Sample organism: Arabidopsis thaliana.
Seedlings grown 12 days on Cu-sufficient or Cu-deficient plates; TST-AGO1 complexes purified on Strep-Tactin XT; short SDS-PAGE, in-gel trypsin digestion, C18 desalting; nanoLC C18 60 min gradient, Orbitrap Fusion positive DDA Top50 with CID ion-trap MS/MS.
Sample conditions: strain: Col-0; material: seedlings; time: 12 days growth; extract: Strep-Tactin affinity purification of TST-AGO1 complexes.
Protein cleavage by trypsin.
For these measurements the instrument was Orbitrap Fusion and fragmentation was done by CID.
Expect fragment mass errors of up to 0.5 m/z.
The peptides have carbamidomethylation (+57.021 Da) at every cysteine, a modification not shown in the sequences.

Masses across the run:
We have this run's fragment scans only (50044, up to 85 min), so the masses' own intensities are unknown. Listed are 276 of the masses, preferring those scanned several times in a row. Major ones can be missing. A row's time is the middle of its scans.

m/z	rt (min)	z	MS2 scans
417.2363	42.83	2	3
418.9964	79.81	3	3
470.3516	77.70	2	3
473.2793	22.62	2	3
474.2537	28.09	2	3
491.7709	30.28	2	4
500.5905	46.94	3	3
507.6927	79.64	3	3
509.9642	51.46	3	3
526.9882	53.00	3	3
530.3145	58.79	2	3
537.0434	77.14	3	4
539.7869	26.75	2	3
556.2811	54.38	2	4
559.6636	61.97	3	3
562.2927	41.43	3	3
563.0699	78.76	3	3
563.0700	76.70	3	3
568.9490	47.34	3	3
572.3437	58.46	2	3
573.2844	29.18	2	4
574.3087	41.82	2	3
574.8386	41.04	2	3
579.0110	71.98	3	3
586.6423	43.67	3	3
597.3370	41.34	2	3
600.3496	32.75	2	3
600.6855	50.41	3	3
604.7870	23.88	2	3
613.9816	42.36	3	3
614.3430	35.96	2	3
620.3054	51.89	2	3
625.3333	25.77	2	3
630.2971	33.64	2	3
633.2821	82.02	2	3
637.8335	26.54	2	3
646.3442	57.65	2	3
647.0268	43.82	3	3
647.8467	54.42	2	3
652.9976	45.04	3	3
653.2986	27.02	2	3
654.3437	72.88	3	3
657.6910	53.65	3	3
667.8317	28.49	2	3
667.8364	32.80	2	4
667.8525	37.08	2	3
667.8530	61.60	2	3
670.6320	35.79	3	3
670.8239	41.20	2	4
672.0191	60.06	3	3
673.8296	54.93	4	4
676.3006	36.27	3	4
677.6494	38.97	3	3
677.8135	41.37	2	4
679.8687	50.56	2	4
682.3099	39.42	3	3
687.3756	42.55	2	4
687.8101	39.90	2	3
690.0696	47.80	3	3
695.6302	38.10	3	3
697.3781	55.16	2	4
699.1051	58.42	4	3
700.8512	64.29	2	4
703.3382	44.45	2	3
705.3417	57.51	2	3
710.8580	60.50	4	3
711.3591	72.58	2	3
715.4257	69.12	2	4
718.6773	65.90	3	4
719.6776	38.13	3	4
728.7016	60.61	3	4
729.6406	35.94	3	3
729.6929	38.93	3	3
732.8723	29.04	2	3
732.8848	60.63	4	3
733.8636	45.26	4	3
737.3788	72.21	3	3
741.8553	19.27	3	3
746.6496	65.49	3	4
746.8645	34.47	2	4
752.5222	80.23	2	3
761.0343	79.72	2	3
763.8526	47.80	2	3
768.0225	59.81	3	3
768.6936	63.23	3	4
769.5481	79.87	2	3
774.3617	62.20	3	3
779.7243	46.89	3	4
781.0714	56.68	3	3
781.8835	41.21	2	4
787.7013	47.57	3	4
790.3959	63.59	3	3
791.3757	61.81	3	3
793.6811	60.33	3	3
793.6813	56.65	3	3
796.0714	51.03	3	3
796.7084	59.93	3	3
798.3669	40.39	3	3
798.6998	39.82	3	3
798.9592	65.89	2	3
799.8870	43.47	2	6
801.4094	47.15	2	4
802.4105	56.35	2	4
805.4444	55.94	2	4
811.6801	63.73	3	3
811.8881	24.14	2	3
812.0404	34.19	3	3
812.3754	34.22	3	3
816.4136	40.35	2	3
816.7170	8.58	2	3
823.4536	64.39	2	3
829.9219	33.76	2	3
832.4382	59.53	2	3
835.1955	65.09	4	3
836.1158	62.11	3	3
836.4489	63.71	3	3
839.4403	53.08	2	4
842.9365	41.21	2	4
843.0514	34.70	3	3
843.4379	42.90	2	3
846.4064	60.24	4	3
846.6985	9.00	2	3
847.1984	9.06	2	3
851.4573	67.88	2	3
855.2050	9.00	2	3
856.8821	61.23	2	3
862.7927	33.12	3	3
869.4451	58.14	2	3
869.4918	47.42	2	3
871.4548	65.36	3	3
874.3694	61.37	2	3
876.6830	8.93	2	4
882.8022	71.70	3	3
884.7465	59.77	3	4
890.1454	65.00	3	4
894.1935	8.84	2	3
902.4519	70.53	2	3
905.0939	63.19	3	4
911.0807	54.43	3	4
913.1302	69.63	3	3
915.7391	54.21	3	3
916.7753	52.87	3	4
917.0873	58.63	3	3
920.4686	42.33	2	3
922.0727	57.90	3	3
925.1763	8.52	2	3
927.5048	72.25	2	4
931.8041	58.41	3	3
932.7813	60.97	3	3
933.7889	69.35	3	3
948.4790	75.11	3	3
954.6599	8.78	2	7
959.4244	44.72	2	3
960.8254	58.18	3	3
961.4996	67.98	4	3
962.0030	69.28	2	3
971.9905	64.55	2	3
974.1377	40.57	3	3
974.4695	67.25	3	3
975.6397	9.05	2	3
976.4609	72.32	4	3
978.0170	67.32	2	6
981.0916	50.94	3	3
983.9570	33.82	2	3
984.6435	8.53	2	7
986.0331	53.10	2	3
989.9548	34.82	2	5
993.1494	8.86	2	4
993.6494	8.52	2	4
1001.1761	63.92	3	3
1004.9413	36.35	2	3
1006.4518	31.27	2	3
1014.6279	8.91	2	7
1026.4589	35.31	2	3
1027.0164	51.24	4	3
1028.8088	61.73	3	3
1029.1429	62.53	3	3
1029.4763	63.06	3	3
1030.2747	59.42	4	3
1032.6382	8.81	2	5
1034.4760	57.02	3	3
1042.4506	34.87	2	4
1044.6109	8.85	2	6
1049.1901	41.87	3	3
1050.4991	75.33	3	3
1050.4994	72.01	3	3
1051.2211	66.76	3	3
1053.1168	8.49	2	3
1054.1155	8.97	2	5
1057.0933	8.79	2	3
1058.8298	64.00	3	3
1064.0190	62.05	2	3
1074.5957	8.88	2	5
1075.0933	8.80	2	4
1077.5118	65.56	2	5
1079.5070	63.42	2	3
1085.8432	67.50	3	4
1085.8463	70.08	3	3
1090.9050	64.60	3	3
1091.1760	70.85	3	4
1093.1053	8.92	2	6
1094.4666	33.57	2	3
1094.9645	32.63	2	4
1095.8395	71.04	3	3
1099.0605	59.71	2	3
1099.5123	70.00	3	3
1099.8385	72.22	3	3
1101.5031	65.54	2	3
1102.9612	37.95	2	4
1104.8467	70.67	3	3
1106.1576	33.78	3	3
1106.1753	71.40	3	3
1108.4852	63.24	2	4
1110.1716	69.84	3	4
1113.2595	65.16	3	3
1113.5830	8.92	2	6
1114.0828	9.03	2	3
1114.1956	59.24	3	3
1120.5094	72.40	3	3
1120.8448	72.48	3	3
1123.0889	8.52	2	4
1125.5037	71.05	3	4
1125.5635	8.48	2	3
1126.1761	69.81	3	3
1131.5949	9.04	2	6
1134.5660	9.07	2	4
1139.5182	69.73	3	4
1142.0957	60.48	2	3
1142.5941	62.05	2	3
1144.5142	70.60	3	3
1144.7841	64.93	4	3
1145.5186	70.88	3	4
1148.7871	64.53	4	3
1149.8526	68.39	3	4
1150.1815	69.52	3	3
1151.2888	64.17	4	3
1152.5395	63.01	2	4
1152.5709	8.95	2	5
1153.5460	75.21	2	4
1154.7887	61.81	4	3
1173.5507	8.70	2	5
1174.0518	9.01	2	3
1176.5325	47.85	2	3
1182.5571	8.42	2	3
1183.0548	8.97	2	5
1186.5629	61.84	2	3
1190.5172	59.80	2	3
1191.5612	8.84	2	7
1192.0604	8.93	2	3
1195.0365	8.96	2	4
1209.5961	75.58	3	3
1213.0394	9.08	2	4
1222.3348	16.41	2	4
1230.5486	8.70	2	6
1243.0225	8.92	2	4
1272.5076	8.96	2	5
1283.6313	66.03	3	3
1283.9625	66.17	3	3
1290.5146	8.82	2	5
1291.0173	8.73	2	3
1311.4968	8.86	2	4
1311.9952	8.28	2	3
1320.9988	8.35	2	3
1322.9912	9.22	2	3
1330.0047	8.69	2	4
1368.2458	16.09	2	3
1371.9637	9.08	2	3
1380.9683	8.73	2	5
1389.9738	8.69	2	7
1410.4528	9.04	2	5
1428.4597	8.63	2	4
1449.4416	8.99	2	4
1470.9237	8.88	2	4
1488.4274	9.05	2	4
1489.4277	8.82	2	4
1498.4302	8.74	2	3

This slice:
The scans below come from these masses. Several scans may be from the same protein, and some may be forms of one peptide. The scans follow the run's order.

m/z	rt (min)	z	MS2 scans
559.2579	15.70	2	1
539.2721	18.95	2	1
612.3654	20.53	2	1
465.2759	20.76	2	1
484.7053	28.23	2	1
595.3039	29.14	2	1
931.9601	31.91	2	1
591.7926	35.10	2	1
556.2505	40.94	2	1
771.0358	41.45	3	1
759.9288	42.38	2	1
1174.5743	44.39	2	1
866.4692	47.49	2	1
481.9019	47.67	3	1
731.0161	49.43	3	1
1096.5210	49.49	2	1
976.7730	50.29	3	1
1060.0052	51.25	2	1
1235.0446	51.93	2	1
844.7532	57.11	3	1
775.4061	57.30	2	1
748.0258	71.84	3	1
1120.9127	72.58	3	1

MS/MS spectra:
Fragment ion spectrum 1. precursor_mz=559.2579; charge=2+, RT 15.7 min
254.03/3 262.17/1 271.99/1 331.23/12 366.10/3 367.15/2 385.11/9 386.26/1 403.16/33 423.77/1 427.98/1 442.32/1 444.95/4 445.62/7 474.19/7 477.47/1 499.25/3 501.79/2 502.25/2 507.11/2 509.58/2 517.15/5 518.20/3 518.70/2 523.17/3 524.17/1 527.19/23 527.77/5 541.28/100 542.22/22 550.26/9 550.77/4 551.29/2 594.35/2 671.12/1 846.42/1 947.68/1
Peptide candidates:
1. VATDHM[+15.9949]GQSR (0.90)
From: Polyadenylate-binding protein 4 (PAB4, O22173)
Marked peaks:
p-H2O++: 550.26
y8++: 474.19
y6++: 366.10
b3-H2O: 254.03
y2: 262.17

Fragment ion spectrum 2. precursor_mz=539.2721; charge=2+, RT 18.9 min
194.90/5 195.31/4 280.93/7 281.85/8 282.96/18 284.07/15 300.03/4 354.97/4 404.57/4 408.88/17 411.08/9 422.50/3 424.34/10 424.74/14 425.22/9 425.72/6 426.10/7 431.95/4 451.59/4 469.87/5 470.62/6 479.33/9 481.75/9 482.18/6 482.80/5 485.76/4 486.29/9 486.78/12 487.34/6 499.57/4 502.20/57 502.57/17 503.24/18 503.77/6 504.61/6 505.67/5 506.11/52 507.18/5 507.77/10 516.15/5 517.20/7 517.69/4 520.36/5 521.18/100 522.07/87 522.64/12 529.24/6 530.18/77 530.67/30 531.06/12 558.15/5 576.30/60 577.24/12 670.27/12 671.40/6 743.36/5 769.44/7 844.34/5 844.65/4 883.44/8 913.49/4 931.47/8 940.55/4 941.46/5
Peptide candidates:
1. VMRDPSGTSK (0.99)
From: Polyadenylate-binding protein 4 (PAB4, O22173)
Marked peaks:
p-H2O++: 530.18
y6: 576.30
b4: 502.20
y6 M+1: 577.24
y8++: 424.34
y5: 479.33
b9: 931.47
b7: 743.36
b8: 844.34
b9-H2O: 913.49

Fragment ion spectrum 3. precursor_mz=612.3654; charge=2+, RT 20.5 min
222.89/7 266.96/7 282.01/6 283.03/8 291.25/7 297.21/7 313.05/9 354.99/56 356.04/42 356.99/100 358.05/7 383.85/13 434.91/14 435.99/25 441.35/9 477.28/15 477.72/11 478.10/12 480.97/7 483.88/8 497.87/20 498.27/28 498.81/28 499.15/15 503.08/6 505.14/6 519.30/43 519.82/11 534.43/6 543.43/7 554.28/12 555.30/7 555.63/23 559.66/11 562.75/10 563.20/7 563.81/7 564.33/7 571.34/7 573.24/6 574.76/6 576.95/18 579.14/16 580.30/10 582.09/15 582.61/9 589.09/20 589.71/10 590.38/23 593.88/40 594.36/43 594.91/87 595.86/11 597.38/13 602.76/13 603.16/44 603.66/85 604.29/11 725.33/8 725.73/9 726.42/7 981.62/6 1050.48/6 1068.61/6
Peptide candidates:
1. VSPSKTPVRPR (0.95)
From: Polyadenylate-binding protein-interacting protein 11 (CID11, Q9LPI5) (or a close relative)
Marked peaks:
p-H2O++: 603.66
y9++: 519.30
y10++: 562.75
y5++: 313.05
y6: 725.33

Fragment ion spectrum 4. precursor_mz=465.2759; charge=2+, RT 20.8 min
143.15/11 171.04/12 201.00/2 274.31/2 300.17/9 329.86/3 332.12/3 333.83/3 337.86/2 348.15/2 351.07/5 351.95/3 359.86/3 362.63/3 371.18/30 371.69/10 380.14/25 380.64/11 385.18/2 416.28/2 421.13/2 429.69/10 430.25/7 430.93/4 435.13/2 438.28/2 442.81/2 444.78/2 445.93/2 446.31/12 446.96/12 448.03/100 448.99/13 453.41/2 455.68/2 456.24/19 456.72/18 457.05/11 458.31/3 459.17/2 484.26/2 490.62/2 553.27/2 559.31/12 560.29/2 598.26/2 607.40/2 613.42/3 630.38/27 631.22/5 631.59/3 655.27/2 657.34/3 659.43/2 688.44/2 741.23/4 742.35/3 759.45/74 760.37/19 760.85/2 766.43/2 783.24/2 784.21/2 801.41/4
Peptide candidates:
1. AVEALNGKK (0.99)
From: Polyadenylate-binding protein 4 (PAB4, O22173)
Marked peaks:
y7: 759.45
b4: 371.18
y6: 630.38
y7++: 380.14
y7 M+1: 760.37
b2: 171.04
y5: 559.31
y4: 446.31
a2: 143.15
y8++: 429.69
b3: 300.17
y6 M+1: 631.22
y6-NH3: 613.42
y3: 332.12
b5: 484.26
b6: 598.26
b7: 655.27
y5 M+1: 560.29

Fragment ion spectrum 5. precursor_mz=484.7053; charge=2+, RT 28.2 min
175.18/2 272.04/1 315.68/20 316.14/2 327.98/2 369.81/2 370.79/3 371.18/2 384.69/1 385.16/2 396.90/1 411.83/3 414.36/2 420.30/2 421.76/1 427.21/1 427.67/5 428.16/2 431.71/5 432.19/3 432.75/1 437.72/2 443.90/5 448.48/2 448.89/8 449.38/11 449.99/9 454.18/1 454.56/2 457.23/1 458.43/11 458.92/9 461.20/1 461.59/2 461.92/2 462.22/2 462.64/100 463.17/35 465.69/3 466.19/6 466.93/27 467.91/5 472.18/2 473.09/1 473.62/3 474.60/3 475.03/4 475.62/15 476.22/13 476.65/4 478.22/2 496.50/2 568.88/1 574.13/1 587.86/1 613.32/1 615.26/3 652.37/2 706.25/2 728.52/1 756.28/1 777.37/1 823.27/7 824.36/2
Peptide candidates: no confident match

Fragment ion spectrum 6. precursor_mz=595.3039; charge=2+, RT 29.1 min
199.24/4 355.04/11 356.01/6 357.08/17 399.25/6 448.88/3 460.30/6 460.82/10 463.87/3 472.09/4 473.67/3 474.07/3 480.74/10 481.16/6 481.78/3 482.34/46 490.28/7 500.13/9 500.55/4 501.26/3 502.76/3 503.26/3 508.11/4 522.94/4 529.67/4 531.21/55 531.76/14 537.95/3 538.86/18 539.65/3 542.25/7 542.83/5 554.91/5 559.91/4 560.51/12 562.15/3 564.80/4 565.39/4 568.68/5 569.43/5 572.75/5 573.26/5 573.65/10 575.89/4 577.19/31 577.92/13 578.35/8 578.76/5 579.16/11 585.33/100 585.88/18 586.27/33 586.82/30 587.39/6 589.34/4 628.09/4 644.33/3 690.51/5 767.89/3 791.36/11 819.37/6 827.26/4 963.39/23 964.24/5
Peptide candidates:
1. LLGDYQHSTR (0.99)
From: Polyadenylate-binding protein-interacting protein 11 (CID11, Q9LPI5)
Marked peaks:
y8++: 482.34
y8: 963.39
y9++: 538.86
y6: 791.36
y4: 500.13
b4: 399.25
y8 M+1: 964.24
b6: 690.51
a2: 199.24
b7: 827.26
b5: 562.15

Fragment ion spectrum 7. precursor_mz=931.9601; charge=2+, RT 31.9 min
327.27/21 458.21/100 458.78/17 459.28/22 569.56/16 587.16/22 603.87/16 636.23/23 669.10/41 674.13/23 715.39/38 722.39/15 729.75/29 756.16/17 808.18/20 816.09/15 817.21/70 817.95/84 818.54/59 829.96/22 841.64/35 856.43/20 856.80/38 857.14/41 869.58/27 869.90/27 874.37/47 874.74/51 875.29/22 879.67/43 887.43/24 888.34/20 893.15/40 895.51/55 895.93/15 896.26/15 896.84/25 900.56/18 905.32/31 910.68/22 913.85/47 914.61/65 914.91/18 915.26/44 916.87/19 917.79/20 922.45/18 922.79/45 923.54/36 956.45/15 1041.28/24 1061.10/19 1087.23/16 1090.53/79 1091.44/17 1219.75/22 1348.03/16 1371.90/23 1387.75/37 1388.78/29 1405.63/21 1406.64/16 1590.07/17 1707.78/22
Peptide candidates:
1. CIIEKENNFKEPGER (0.99)
From: Catalase-2 (CAT2, P25819)
Marked peaks:
y4: 458.21
y9: 1090.53
p-H2O++: 922.79
y6: 715.39
b11-H2O: 1387.75
b11-H2O M+1: 1388.78
b7: 887.43
y10: 1219.75
y5: 587.16
b11: 1405.63
b6-NH3: 756.16
y9 M+1: 1091.44
b11 M+1: 1406.64

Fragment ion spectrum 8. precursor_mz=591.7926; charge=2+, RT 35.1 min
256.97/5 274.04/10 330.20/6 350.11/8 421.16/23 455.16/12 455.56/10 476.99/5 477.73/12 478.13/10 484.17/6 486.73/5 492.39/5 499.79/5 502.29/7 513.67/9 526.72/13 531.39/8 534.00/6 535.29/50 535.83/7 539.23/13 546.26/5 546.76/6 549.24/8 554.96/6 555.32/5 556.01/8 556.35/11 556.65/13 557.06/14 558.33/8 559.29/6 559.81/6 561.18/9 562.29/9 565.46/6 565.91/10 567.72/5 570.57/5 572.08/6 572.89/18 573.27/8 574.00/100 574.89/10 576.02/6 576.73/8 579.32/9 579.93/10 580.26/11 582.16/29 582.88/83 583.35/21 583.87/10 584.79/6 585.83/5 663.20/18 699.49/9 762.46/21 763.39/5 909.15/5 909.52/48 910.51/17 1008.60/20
Peptide candidates:
1. ICFVNKMDR (0.99)
From: Elongation factor G, chloroplastic (CPEFG, Q9SI75)
Marked peaks:
p-H2O++: 582.88
y8++: 535.29
y7: 909.52
y3 or b3: 421.16
b6 or y6: 762.46
b8: 1008.60
y5: 663.20
y7 M+1: 910.51
y7++: 455.16
b2: 274.04
y4: 549.24
b4-H2O: 502.29

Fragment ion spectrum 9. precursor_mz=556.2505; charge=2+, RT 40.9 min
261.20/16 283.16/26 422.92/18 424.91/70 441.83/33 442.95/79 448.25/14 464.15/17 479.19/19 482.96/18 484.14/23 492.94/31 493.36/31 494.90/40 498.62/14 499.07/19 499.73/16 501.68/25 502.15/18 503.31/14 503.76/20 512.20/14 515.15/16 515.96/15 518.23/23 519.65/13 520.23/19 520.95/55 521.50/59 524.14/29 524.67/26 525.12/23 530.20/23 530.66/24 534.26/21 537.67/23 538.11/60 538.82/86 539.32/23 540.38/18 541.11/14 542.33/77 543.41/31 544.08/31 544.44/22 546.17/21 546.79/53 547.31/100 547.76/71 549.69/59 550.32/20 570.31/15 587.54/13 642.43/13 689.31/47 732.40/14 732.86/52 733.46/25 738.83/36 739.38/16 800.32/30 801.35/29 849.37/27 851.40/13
Peptide candidates:
1. M[+15.9949]DCFPALNK (0.99)
From: Protein transport protein SEC13 homolog A (SEC13A, Q9SRI1)
Marked peaks:
p-H2O++: 547.31
y5: 542.33
y6: 689.31
y5 M+1: 543.41
y7: 849.37
b3: 422.92
y2: 261.20
b4: 570.31
b7: 851.40

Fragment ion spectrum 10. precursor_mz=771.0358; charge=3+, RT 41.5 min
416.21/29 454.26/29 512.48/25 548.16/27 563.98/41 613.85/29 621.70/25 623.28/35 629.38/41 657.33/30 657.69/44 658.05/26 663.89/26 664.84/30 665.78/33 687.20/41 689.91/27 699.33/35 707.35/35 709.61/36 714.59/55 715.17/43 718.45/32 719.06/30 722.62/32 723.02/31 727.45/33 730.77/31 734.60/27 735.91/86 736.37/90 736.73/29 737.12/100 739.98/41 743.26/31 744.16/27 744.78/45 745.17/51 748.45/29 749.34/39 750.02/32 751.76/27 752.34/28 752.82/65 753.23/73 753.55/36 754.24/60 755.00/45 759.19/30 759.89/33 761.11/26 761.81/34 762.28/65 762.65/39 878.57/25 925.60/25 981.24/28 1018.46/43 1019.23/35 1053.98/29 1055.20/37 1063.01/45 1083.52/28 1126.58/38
Peptide candidates:
1. SVDNKTLHEAFSGCGTIVSCK with an M+1 precursor (0.35)
From: Polyadenylate-binding protein 4 (PAB4, O22173), if the peptide is right
Marked peaks:
y6: 707.35
b12++: 665.78
b4: 416.21
y9: 981.24
b10++: 548.16
b8-NH3: 878.57
b11++: 621.70

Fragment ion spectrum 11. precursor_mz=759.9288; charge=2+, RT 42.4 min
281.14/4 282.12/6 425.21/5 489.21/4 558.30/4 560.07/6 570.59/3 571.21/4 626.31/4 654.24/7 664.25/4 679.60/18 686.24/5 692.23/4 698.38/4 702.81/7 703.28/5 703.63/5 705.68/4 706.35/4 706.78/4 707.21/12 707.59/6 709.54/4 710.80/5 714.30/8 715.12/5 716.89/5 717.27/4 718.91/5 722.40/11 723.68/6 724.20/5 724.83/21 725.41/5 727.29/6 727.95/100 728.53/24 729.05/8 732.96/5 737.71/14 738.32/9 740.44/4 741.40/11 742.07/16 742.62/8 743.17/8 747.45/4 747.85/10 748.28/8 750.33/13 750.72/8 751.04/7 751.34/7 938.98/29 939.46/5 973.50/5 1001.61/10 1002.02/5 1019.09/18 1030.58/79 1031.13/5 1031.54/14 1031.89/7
Peptide candidates:
1. M[+15.9949]VGGKPLYVALAQR (0.60)
From: Polyadenylate-binding protein 4 (PAB4, O22173), if the peptide is right
Marked peaks:
y9: 1030.58
p-H2O++: 750.72
b5: 489.21

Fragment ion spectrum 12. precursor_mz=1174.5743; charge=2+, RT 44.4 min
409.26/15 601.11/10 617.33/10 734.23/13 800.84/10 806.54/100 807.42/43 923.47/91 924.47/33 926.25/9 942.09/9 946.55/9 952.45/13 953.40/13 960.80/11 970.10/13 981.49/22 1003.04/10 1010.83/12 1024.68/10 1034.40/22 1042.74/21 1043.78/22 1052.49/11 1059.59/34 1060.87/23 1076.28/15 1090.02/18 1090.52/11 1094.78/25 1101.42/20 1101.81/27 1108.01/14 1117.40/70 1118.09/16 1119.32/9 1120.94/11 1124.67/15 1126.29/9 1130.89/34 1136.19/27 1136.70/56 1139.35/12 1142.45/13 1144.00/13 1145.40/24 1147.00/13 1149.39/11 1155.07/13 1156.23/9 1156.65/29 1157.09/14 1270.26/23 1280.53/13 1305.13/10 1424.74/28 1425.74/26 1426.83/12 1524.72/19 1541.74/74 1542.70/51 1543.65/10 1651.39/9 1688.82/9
Peptide candidates:
1. RYEQGSSDGGNKFDGLNLYVK with an M+1 precursor (0.35)
From: Polyadenylate-binding protein 4 (PAB4, O22173), if the peptide is right
Marked peaks:
y7: 806.54
b8: 923.47
b14: 1541.74
b14 M+1: 1542.70
y7 M+1: 807.42
b8 M+1: 924.47
y13: 1424.74
y13 M+1: 1425.74
b14-NH3: 1524.72
y3: 409.26
a9: 952.45
b5-NH3: 617.33

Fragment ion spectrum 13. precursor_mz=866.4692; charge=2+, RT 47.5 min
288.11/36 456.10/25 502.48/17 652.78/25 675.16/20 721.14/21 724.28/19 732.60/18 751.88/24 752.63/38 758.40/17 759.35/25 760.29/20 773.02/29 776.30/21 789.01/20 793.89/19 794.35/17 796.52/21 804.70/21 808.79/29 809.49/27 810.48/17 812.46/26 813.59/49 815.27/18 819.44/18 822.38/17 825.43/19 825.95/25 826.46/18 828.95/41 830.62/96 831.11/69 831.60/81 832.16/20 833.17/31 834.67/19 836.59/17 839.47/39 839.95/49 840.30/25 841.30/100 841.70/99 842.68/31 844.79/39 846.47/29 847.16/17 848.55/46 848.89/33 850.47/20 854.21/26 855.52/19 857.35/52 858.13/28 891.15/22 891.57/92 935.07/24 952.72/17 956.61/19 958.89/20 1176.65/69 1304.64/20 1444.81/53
Peptide candidates:
1. TLVNKGYDPEVIDIR (0.90)
From: Pyruvate dehydrogenase E1 component subunit beta-2, chloroplastic (PDH-E1 BETA, Q9C6Z3) (or a close relative)
Marked peaks:
y7: 841.30
b8: 891.57
y10: 1176.65
b13: 1444.81
p-H2O++: 857.35
y2: 288.11
b7-NH3 or y13++: 759.35
b7: 776.30
y11: 1304.64
y8: 956.61
b7-H2O: 758.40

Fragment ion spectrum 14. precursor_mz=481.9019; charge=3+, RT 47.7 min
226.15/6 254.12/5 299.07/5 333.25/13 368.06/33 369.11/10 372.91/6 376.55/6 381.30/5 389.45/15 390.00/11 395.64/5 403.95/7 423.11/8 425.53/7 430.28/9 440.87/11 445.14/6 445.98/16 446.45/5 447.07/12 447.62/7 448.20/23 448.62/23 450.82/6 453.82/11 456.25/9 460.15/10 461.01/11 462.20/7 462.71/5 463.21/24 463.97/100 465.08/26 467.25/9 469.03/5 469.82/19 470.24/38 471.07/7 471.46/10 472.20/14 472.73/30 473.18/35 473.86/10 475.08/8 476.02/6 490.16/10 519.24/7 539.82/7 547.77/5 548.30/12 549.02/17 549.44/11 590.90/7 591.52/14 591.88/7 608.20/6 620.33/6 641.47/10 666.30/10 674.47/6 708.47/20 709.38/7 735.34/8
Peptide candidates:
1. GSGFVAFSAASEASR (0.99)
From: Polyadenylate-binding protein 4 (PAB4, O22173)
Marked peaks:
y9++: 463.21
b5 or b10++: 448.20
y3: 333.25
y11++: 548.30
y8++: 390.00
b7: 666.30
b5-H2O: 430.28
b6: 519.24
y6: 620.33

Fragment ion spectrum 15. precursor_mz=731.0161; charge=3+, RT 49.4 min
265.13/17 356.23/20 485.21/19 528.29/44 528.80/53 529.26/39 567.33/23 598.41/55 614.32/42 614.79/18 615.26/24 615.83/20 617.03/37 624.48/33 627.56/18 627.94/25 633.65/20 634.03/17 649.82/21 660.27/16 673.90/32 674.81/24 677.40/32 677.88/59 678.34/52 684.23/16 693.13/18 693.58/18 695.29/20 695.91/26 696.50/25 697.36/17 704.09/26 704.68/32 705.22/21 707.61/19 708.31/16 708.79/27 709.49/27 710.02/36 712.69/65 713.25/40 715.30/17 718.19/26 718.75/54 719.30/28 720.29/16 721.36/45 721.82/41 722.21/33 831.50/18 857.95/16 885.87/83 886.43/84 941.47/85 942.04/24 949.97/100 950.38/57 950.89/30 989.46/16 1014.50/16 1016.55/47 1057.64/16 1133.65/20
Peptide candidates:
1. YEQGSSDGGNKFDGLNLYVK (0.90)
From: Polyadenylate-binding protein 4 (PAB4, O22173)
Marked peaks:
y18++: 949.97
y17++: 886.43
b14++: 721.82
b13++: 693.58
a2: 265.13
y12++ or b13-H2O++: 684.23

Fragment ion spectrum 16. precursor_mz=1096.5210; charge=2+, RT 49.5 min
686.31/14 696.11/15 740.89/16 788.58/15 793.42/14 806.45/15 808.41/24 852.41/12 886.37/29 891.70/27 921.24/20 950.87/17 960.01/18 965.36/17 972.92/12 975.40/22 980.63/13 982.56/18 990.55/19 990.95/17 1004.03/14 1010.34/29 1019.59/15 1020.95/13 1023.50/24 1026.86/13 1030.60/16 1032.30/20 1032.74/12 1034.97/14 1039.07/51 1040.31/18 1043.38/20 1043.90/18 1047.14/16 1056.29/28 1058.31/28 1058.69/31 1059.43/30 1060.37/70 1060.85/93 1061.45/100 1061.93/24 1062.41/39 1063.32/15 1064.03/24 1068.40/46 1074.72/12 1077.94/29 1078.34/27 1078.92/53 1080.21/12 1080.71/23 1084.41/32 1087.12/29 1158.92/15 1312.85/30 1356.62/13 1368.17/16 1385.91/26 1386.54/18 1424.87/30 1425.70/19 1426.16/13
Peptide candidates:
1. YEQGSSDGGNKFDGLNLYVK with an M+1 precursor (0.45)
From: Polyadenylate-binding protein 4 (PAB4, O22173), if the peptide is right
Marked peaks:
y9: 1068.40
y13: 1424.87
p-H2O++: 1087.12
y7 or b8-H2O: 806.45
y7-H2O: 788.58

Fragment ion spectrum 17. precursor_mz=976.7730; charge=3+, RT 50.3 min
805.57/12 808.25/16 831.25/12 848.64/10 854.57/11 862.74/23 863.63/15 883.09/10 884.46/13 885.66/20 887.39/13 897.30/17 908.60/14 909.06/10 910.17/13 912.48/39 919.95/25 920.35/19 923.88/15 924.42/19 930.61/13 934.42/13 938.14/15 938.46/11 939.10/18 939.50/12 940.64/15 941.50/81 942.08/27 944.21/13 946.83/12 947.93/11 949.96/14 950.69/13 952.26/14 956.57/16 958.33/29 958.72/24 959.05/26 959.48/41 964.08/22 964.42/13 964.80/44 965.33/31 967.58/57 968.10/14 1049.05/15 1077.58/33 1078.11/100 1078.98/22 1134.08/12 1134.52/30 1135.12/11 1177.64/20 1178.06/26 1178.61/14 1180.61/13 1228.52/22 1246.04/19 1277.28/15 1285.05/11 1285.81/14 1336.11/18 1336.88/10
Peptide candidates:
1. DAATNTSLGYGYVNYSNTDDAEKAMQK with an M+1 precursor (0.75)
2. DAATNTSLGYGYVNYSN[+0.9840]TDDAEKAMQK (0.05)
3. DAATNTSLGYGYVN[+0.9840]YSNTDDAEKAMQK (0.05)
From: Polyadenylate-binding protein 4 (PAB4, O22173)
Marked peaks (first sequence):
y17++: 967.58
y19++: 1077.58
y21++: 1177.64
y8: 920.35
y16++: 939.10
y18++: 1049.05
y7: 805.57
y20++: 1134.08
b9: 831.25
y23++: 1285.05

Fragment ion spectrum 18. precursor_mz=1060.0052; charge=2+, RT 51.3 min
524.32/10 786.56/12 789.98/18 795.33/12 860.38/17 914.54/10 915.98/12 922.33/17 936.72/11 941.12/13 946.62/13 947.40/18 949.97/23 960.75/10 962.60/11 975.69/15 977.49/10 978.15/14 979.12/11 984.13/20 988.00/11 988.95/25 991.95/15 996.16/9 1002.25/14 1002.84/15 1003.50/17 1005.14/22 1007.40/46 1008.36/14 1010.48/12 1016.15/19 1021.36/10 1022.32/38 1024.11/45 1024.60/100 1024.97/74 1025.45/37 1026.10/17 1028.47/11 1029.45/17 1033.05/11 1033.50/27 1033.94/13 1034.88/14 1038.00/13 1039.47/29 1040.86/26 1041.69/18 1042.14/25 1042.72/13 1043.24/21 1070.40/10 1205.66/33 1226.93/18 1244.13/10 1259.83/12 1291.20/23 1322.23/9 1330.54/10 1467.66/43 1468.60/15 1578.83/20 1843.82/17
Peptide candidates:
1. GYGFVQFDTEDSAKNAIEK (0.90)
From: Polyadenylate-binding protein 4 (PAB4, O22173)
Marked peaks:
y13: 1467.66
y11: 1205.66
y17++: 949.97
y8: 860.38
b17: 1843.82
y13 M+1: 1468.60
y9: 975.69
b8: 914.54
b5: 524.32

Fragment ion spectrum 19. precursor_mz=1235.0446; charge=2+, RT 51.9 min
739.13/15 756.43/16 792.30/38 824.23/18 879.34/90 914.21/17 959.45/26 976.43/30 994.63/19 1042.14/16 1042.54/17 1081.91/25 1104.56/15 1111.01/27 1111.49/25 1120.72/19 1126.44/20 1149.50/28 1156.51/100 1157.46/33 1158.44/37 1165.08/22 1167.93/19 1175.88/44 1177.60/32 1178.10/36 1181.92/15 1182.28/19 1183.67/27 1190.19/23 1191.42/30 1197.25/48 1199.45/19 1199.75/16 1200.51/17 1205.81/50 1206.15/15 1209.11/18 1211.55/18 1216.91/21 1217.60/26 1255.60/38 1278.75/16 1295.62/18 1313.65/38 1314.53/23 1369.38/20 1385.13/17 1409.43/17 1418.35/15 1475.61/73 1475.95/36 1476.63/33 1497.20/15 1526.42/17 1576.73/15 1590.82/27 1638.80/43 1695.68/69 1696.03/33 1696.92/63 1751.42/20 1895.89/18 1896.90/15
Peptide candidates:
1. DAATNTSLGYGYVNYSNTDDAEK (0.99)
From: Polyadenylate-binding protein 4 (PAB4, O22173)
Marked peaks:
y10: 1156.51
y8: 879.34
y13: 1475.61
y15: 1695.68
y14: 1638.80
b13: 1313.65
y11: 1255.60
y7: 792.30
y10 M+1: 1157.46
y22++: 1177.60
b10-H2O: 976.43
b15: 1590.82
b13 M+1: 1314.53
b10: 994.63
b13-H2O: 1295.62
y17: 1895.89
y9: 1042.54
b8-H2O: 756.43
y17 M+1: 1896.90

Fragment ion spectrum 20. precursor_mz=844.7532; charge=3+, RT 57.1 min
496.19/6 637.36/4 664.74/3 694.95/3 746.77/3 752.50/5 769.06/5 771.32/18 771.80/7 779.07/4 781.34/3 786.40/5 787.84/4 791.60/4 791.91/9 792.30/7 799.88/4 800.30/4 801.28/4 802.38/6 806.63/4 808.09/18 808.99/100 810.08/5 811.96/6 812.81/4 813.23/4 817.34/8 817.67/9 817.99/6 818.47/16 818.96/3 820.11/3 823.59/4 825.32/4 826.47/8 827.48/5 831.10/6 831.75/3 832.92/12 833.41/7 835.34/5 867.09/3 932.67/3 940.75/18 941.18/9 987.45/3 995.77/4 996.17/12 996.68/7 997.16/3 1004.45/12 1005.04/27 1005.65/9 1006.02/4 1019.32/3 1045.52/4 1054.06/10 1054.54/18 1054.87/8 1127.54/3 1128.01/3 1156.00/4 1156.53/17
Peptide candidates:
1. GYGFVQFDTEDSAKNAIEKLN[+0.9840]GK (0.75)
2. GYGFVQFDTEDSAKN[+0.9840]AIEKLNGK (0.10)
From: Polyadenylate-binding protein 4 (PAB4, O22173)
Marked peaks (first sequence):
y18++: 1005.04
y19++: 1054.54
y18-H2O++: 996.17
y17++: 941.18
y7: 802.38
y12++: 637.36
b7-H2O: 781.34

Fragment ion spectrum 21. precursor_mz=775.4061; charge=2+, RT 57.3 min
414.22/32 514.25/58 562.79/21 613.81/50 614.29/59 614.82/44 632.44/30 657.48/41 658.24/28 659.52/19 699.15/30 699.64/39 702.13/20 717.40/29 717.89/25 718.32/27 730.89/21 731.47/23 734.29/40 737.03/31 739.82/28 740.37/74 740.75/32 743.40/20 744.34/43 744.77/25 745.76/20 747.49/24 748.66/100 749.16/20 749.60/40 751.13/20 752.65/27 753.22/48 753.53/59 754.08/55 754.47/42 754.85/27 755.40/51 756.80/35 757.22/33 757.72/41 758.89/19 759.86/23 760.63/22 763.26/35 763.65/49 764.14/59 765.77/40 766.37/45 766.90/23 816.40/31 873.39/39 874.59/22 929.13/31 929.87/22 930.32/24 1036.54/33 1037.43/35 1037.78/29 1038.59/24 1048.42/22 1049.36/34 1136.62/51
Peptide candidates:
1. DQAVVGFVGYPNVGK (0.99)
From: GTPase LSG1-2 (LSG1-2, Q9SJF1)
Marked peaks:
y5: 514.25
y11: 1136.62
p-H2O++: 766.37
y7: 734.29
b9: 873.39
y10: 1037.43
b10: 1036.54
b4: 414.22
b8: 816.40
b7: 717.40
y14++: 717.89

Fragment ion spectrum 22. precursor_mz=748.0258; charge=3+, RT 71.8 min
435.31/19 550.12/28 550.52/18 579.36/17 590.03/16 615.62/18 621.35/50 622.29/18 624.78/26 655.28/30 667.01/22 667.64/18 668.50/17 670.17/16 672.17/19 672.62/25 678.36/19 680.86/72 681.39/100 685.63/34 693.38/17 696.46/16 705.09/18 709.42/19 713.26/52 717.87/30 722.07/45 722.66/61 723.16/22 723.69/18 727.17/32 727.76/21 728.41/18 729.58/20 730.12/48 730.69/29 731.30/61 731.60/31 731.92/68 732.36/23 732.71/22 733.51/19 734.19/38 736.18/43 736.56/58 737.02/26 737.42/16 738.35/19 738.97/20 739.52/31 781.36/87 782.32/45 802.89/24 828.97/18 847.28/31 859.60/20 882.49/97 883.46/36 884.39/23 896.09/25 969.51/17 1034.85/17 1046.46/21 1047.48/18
Peptide candidates:
1. GFFEVTHDISNLTCADFLR (0.99)
From: Catalase-2 (CAT2, P25819) (or a close relative)
Marked peaks:
y7: 882.49
y6: 781.36
b12++: 680.86
b13++: 731.30
y12++: 713.26
y5: 621.35
y6 M+1: 782.32
y7 M+1: 883.46
b15++: 847.28
y11++: 655.28
y4: 550.12
b9: 1046.46
y3: 435.31
y5 M+1: 622.29
b18++: 1034.85

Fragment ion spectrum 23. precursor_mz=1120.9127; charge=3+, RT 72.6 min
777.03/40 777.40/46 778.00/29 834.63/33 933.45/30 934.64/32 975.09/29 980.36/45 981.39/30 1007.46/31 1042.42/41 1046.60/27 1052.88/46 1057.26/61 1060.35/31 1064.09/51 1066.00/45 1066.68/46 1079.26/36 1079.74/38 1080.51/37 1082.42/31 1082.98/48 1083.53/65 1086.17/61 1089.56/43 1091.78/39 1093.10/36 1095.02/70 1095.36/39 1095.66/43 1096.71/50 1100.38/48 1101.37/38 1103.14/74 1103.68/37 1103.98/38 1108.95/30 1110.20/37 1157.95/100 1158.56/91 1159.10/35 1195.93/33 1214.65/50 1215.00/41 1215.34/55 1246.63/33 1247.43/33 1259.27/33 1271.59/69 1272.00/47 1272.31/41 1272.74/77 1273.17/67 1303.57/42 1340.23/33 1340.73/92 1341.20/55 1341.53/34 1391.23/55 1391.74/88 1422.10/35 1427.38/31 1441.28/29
Peptide candidates:
1. GFFEVTHDISNLTCADFLRAPGVQTPVIVR with an M+1 precursor (0.55)
2. GFFEVTHDISN[+0.9840]LTCADFLRAPGVQTPVIVR (0.15)
3. GFFEVTHDISNLTCADFLRAPGVQ[+0.9840]TPVIVR (0.15)
From: Catalase-2 (CAT2, P25819) (or a close relative), if the peptide is right
Marked peaks (first sequence):
y21++: 1157.95
y23++: 1271.59
y19++: 1057.26
y15++: 834.63
y24++: 1340.23
b8: 933.45
b9: 1046.60

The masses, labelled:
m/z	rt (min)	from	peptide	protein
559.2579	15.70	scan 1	VATDHM[+15.9949]GQSR	PAB4
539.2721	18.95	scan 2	VMRDPSGTSK	PAB4
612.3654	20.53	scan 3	VSPSKTPVRPR	CID11 (or a close relative)
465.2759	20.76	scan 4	AVEALNGKK	PAB4
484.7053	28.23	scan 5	no label	-
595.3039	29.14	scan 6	LLGDYQHSTR	CID11
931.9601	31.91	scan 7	CIIEKENNFKEPGER	CAT2
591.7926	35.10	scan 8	ICFVNKMDR	CPEFG
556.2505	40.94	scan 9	M[+15.9949]DCFPALNK	SEC13A
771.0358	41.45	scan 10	SVDNKTLHEAFSGCGTIVSCK with an M+1 precursor (only a guess)	PAB4, if the peptide is right
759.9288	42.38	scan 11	M[+15.9949]VGGKPLYVALAQR (uncertain)	PAB4, if the peptide is right
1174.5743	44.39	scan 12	RYEQGSSDGGNKFDGLNLYVK with an M+1 precursor (only a guess)	PAB4, if the peptide is right
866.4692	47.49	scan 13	TLVNKGYDPEVIDIR	PDH-E1 BETA (or a close relative)
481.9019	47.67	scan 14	GSGFVAFSAASEASR	PAB4
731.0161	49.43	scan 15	YEQGSSDGGNKFDGLNLYVK	PAB4
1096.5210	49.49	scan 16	YEQGSSDGGNKFDGLNLYVK with an M+1 precursor (only a guess)	PAB4, if the peptide is right
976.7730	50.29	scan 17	DAATNTSLGYGYVNYSNTDDAEKAMQK with an M+1 precursor (modification uncertain)	PAB4
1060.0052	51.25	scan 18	GYGFVQFDTEDSAKNAIEK	PAB4
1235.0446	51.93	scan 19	DAATNTSLGYGYVNYSNTDDAEK	PAB4
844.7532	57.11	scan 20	GYGFVQFDTEDSAKNAIEKLN[+0.9840]GK (uncertain)	PAB4
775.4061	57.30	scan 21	DQAVVGFVGYPNVGK	LSG1-2
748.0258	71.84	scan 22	GFFEVTHDISNLTCADFLR	CAT2 (or a close relative)
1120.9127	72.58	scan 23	GFFEVTHDISNLTCADFLRAPGVQTPVIVR with an M+1 precursor (uncertain)	CAT2 (or a close relative), if the peptide is right

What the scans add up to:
- Scans 1, 2, 4, 14, 15, 17, 18, 19 and 20: 9 peptides of Polyadenylate-binding protein 4 (PAB4, O22173). These scans cover residues 80-106, 165-197, 281-289, 314-333 and 359-383 of its 662 residues. Scans 10, 11, 12 and 16 may belong here too.
- Scans 3 and 6: 2 peptides of Polyadenylate-binding protein-interacting protein 11 (CID11, Q9LPI5). These scans cover residues 302-311 and 341-351 of its 358 residues. 1 of the peptides could also come from a close relative.
- Scans 7 and 22: 2 peptides of Catalase-2 (CAT2, P25819). These scans cover residues 73-91 and 420-434 of its 492 residues. 1 of the peptides could also come from a close relative. Scan 23 may belong here too.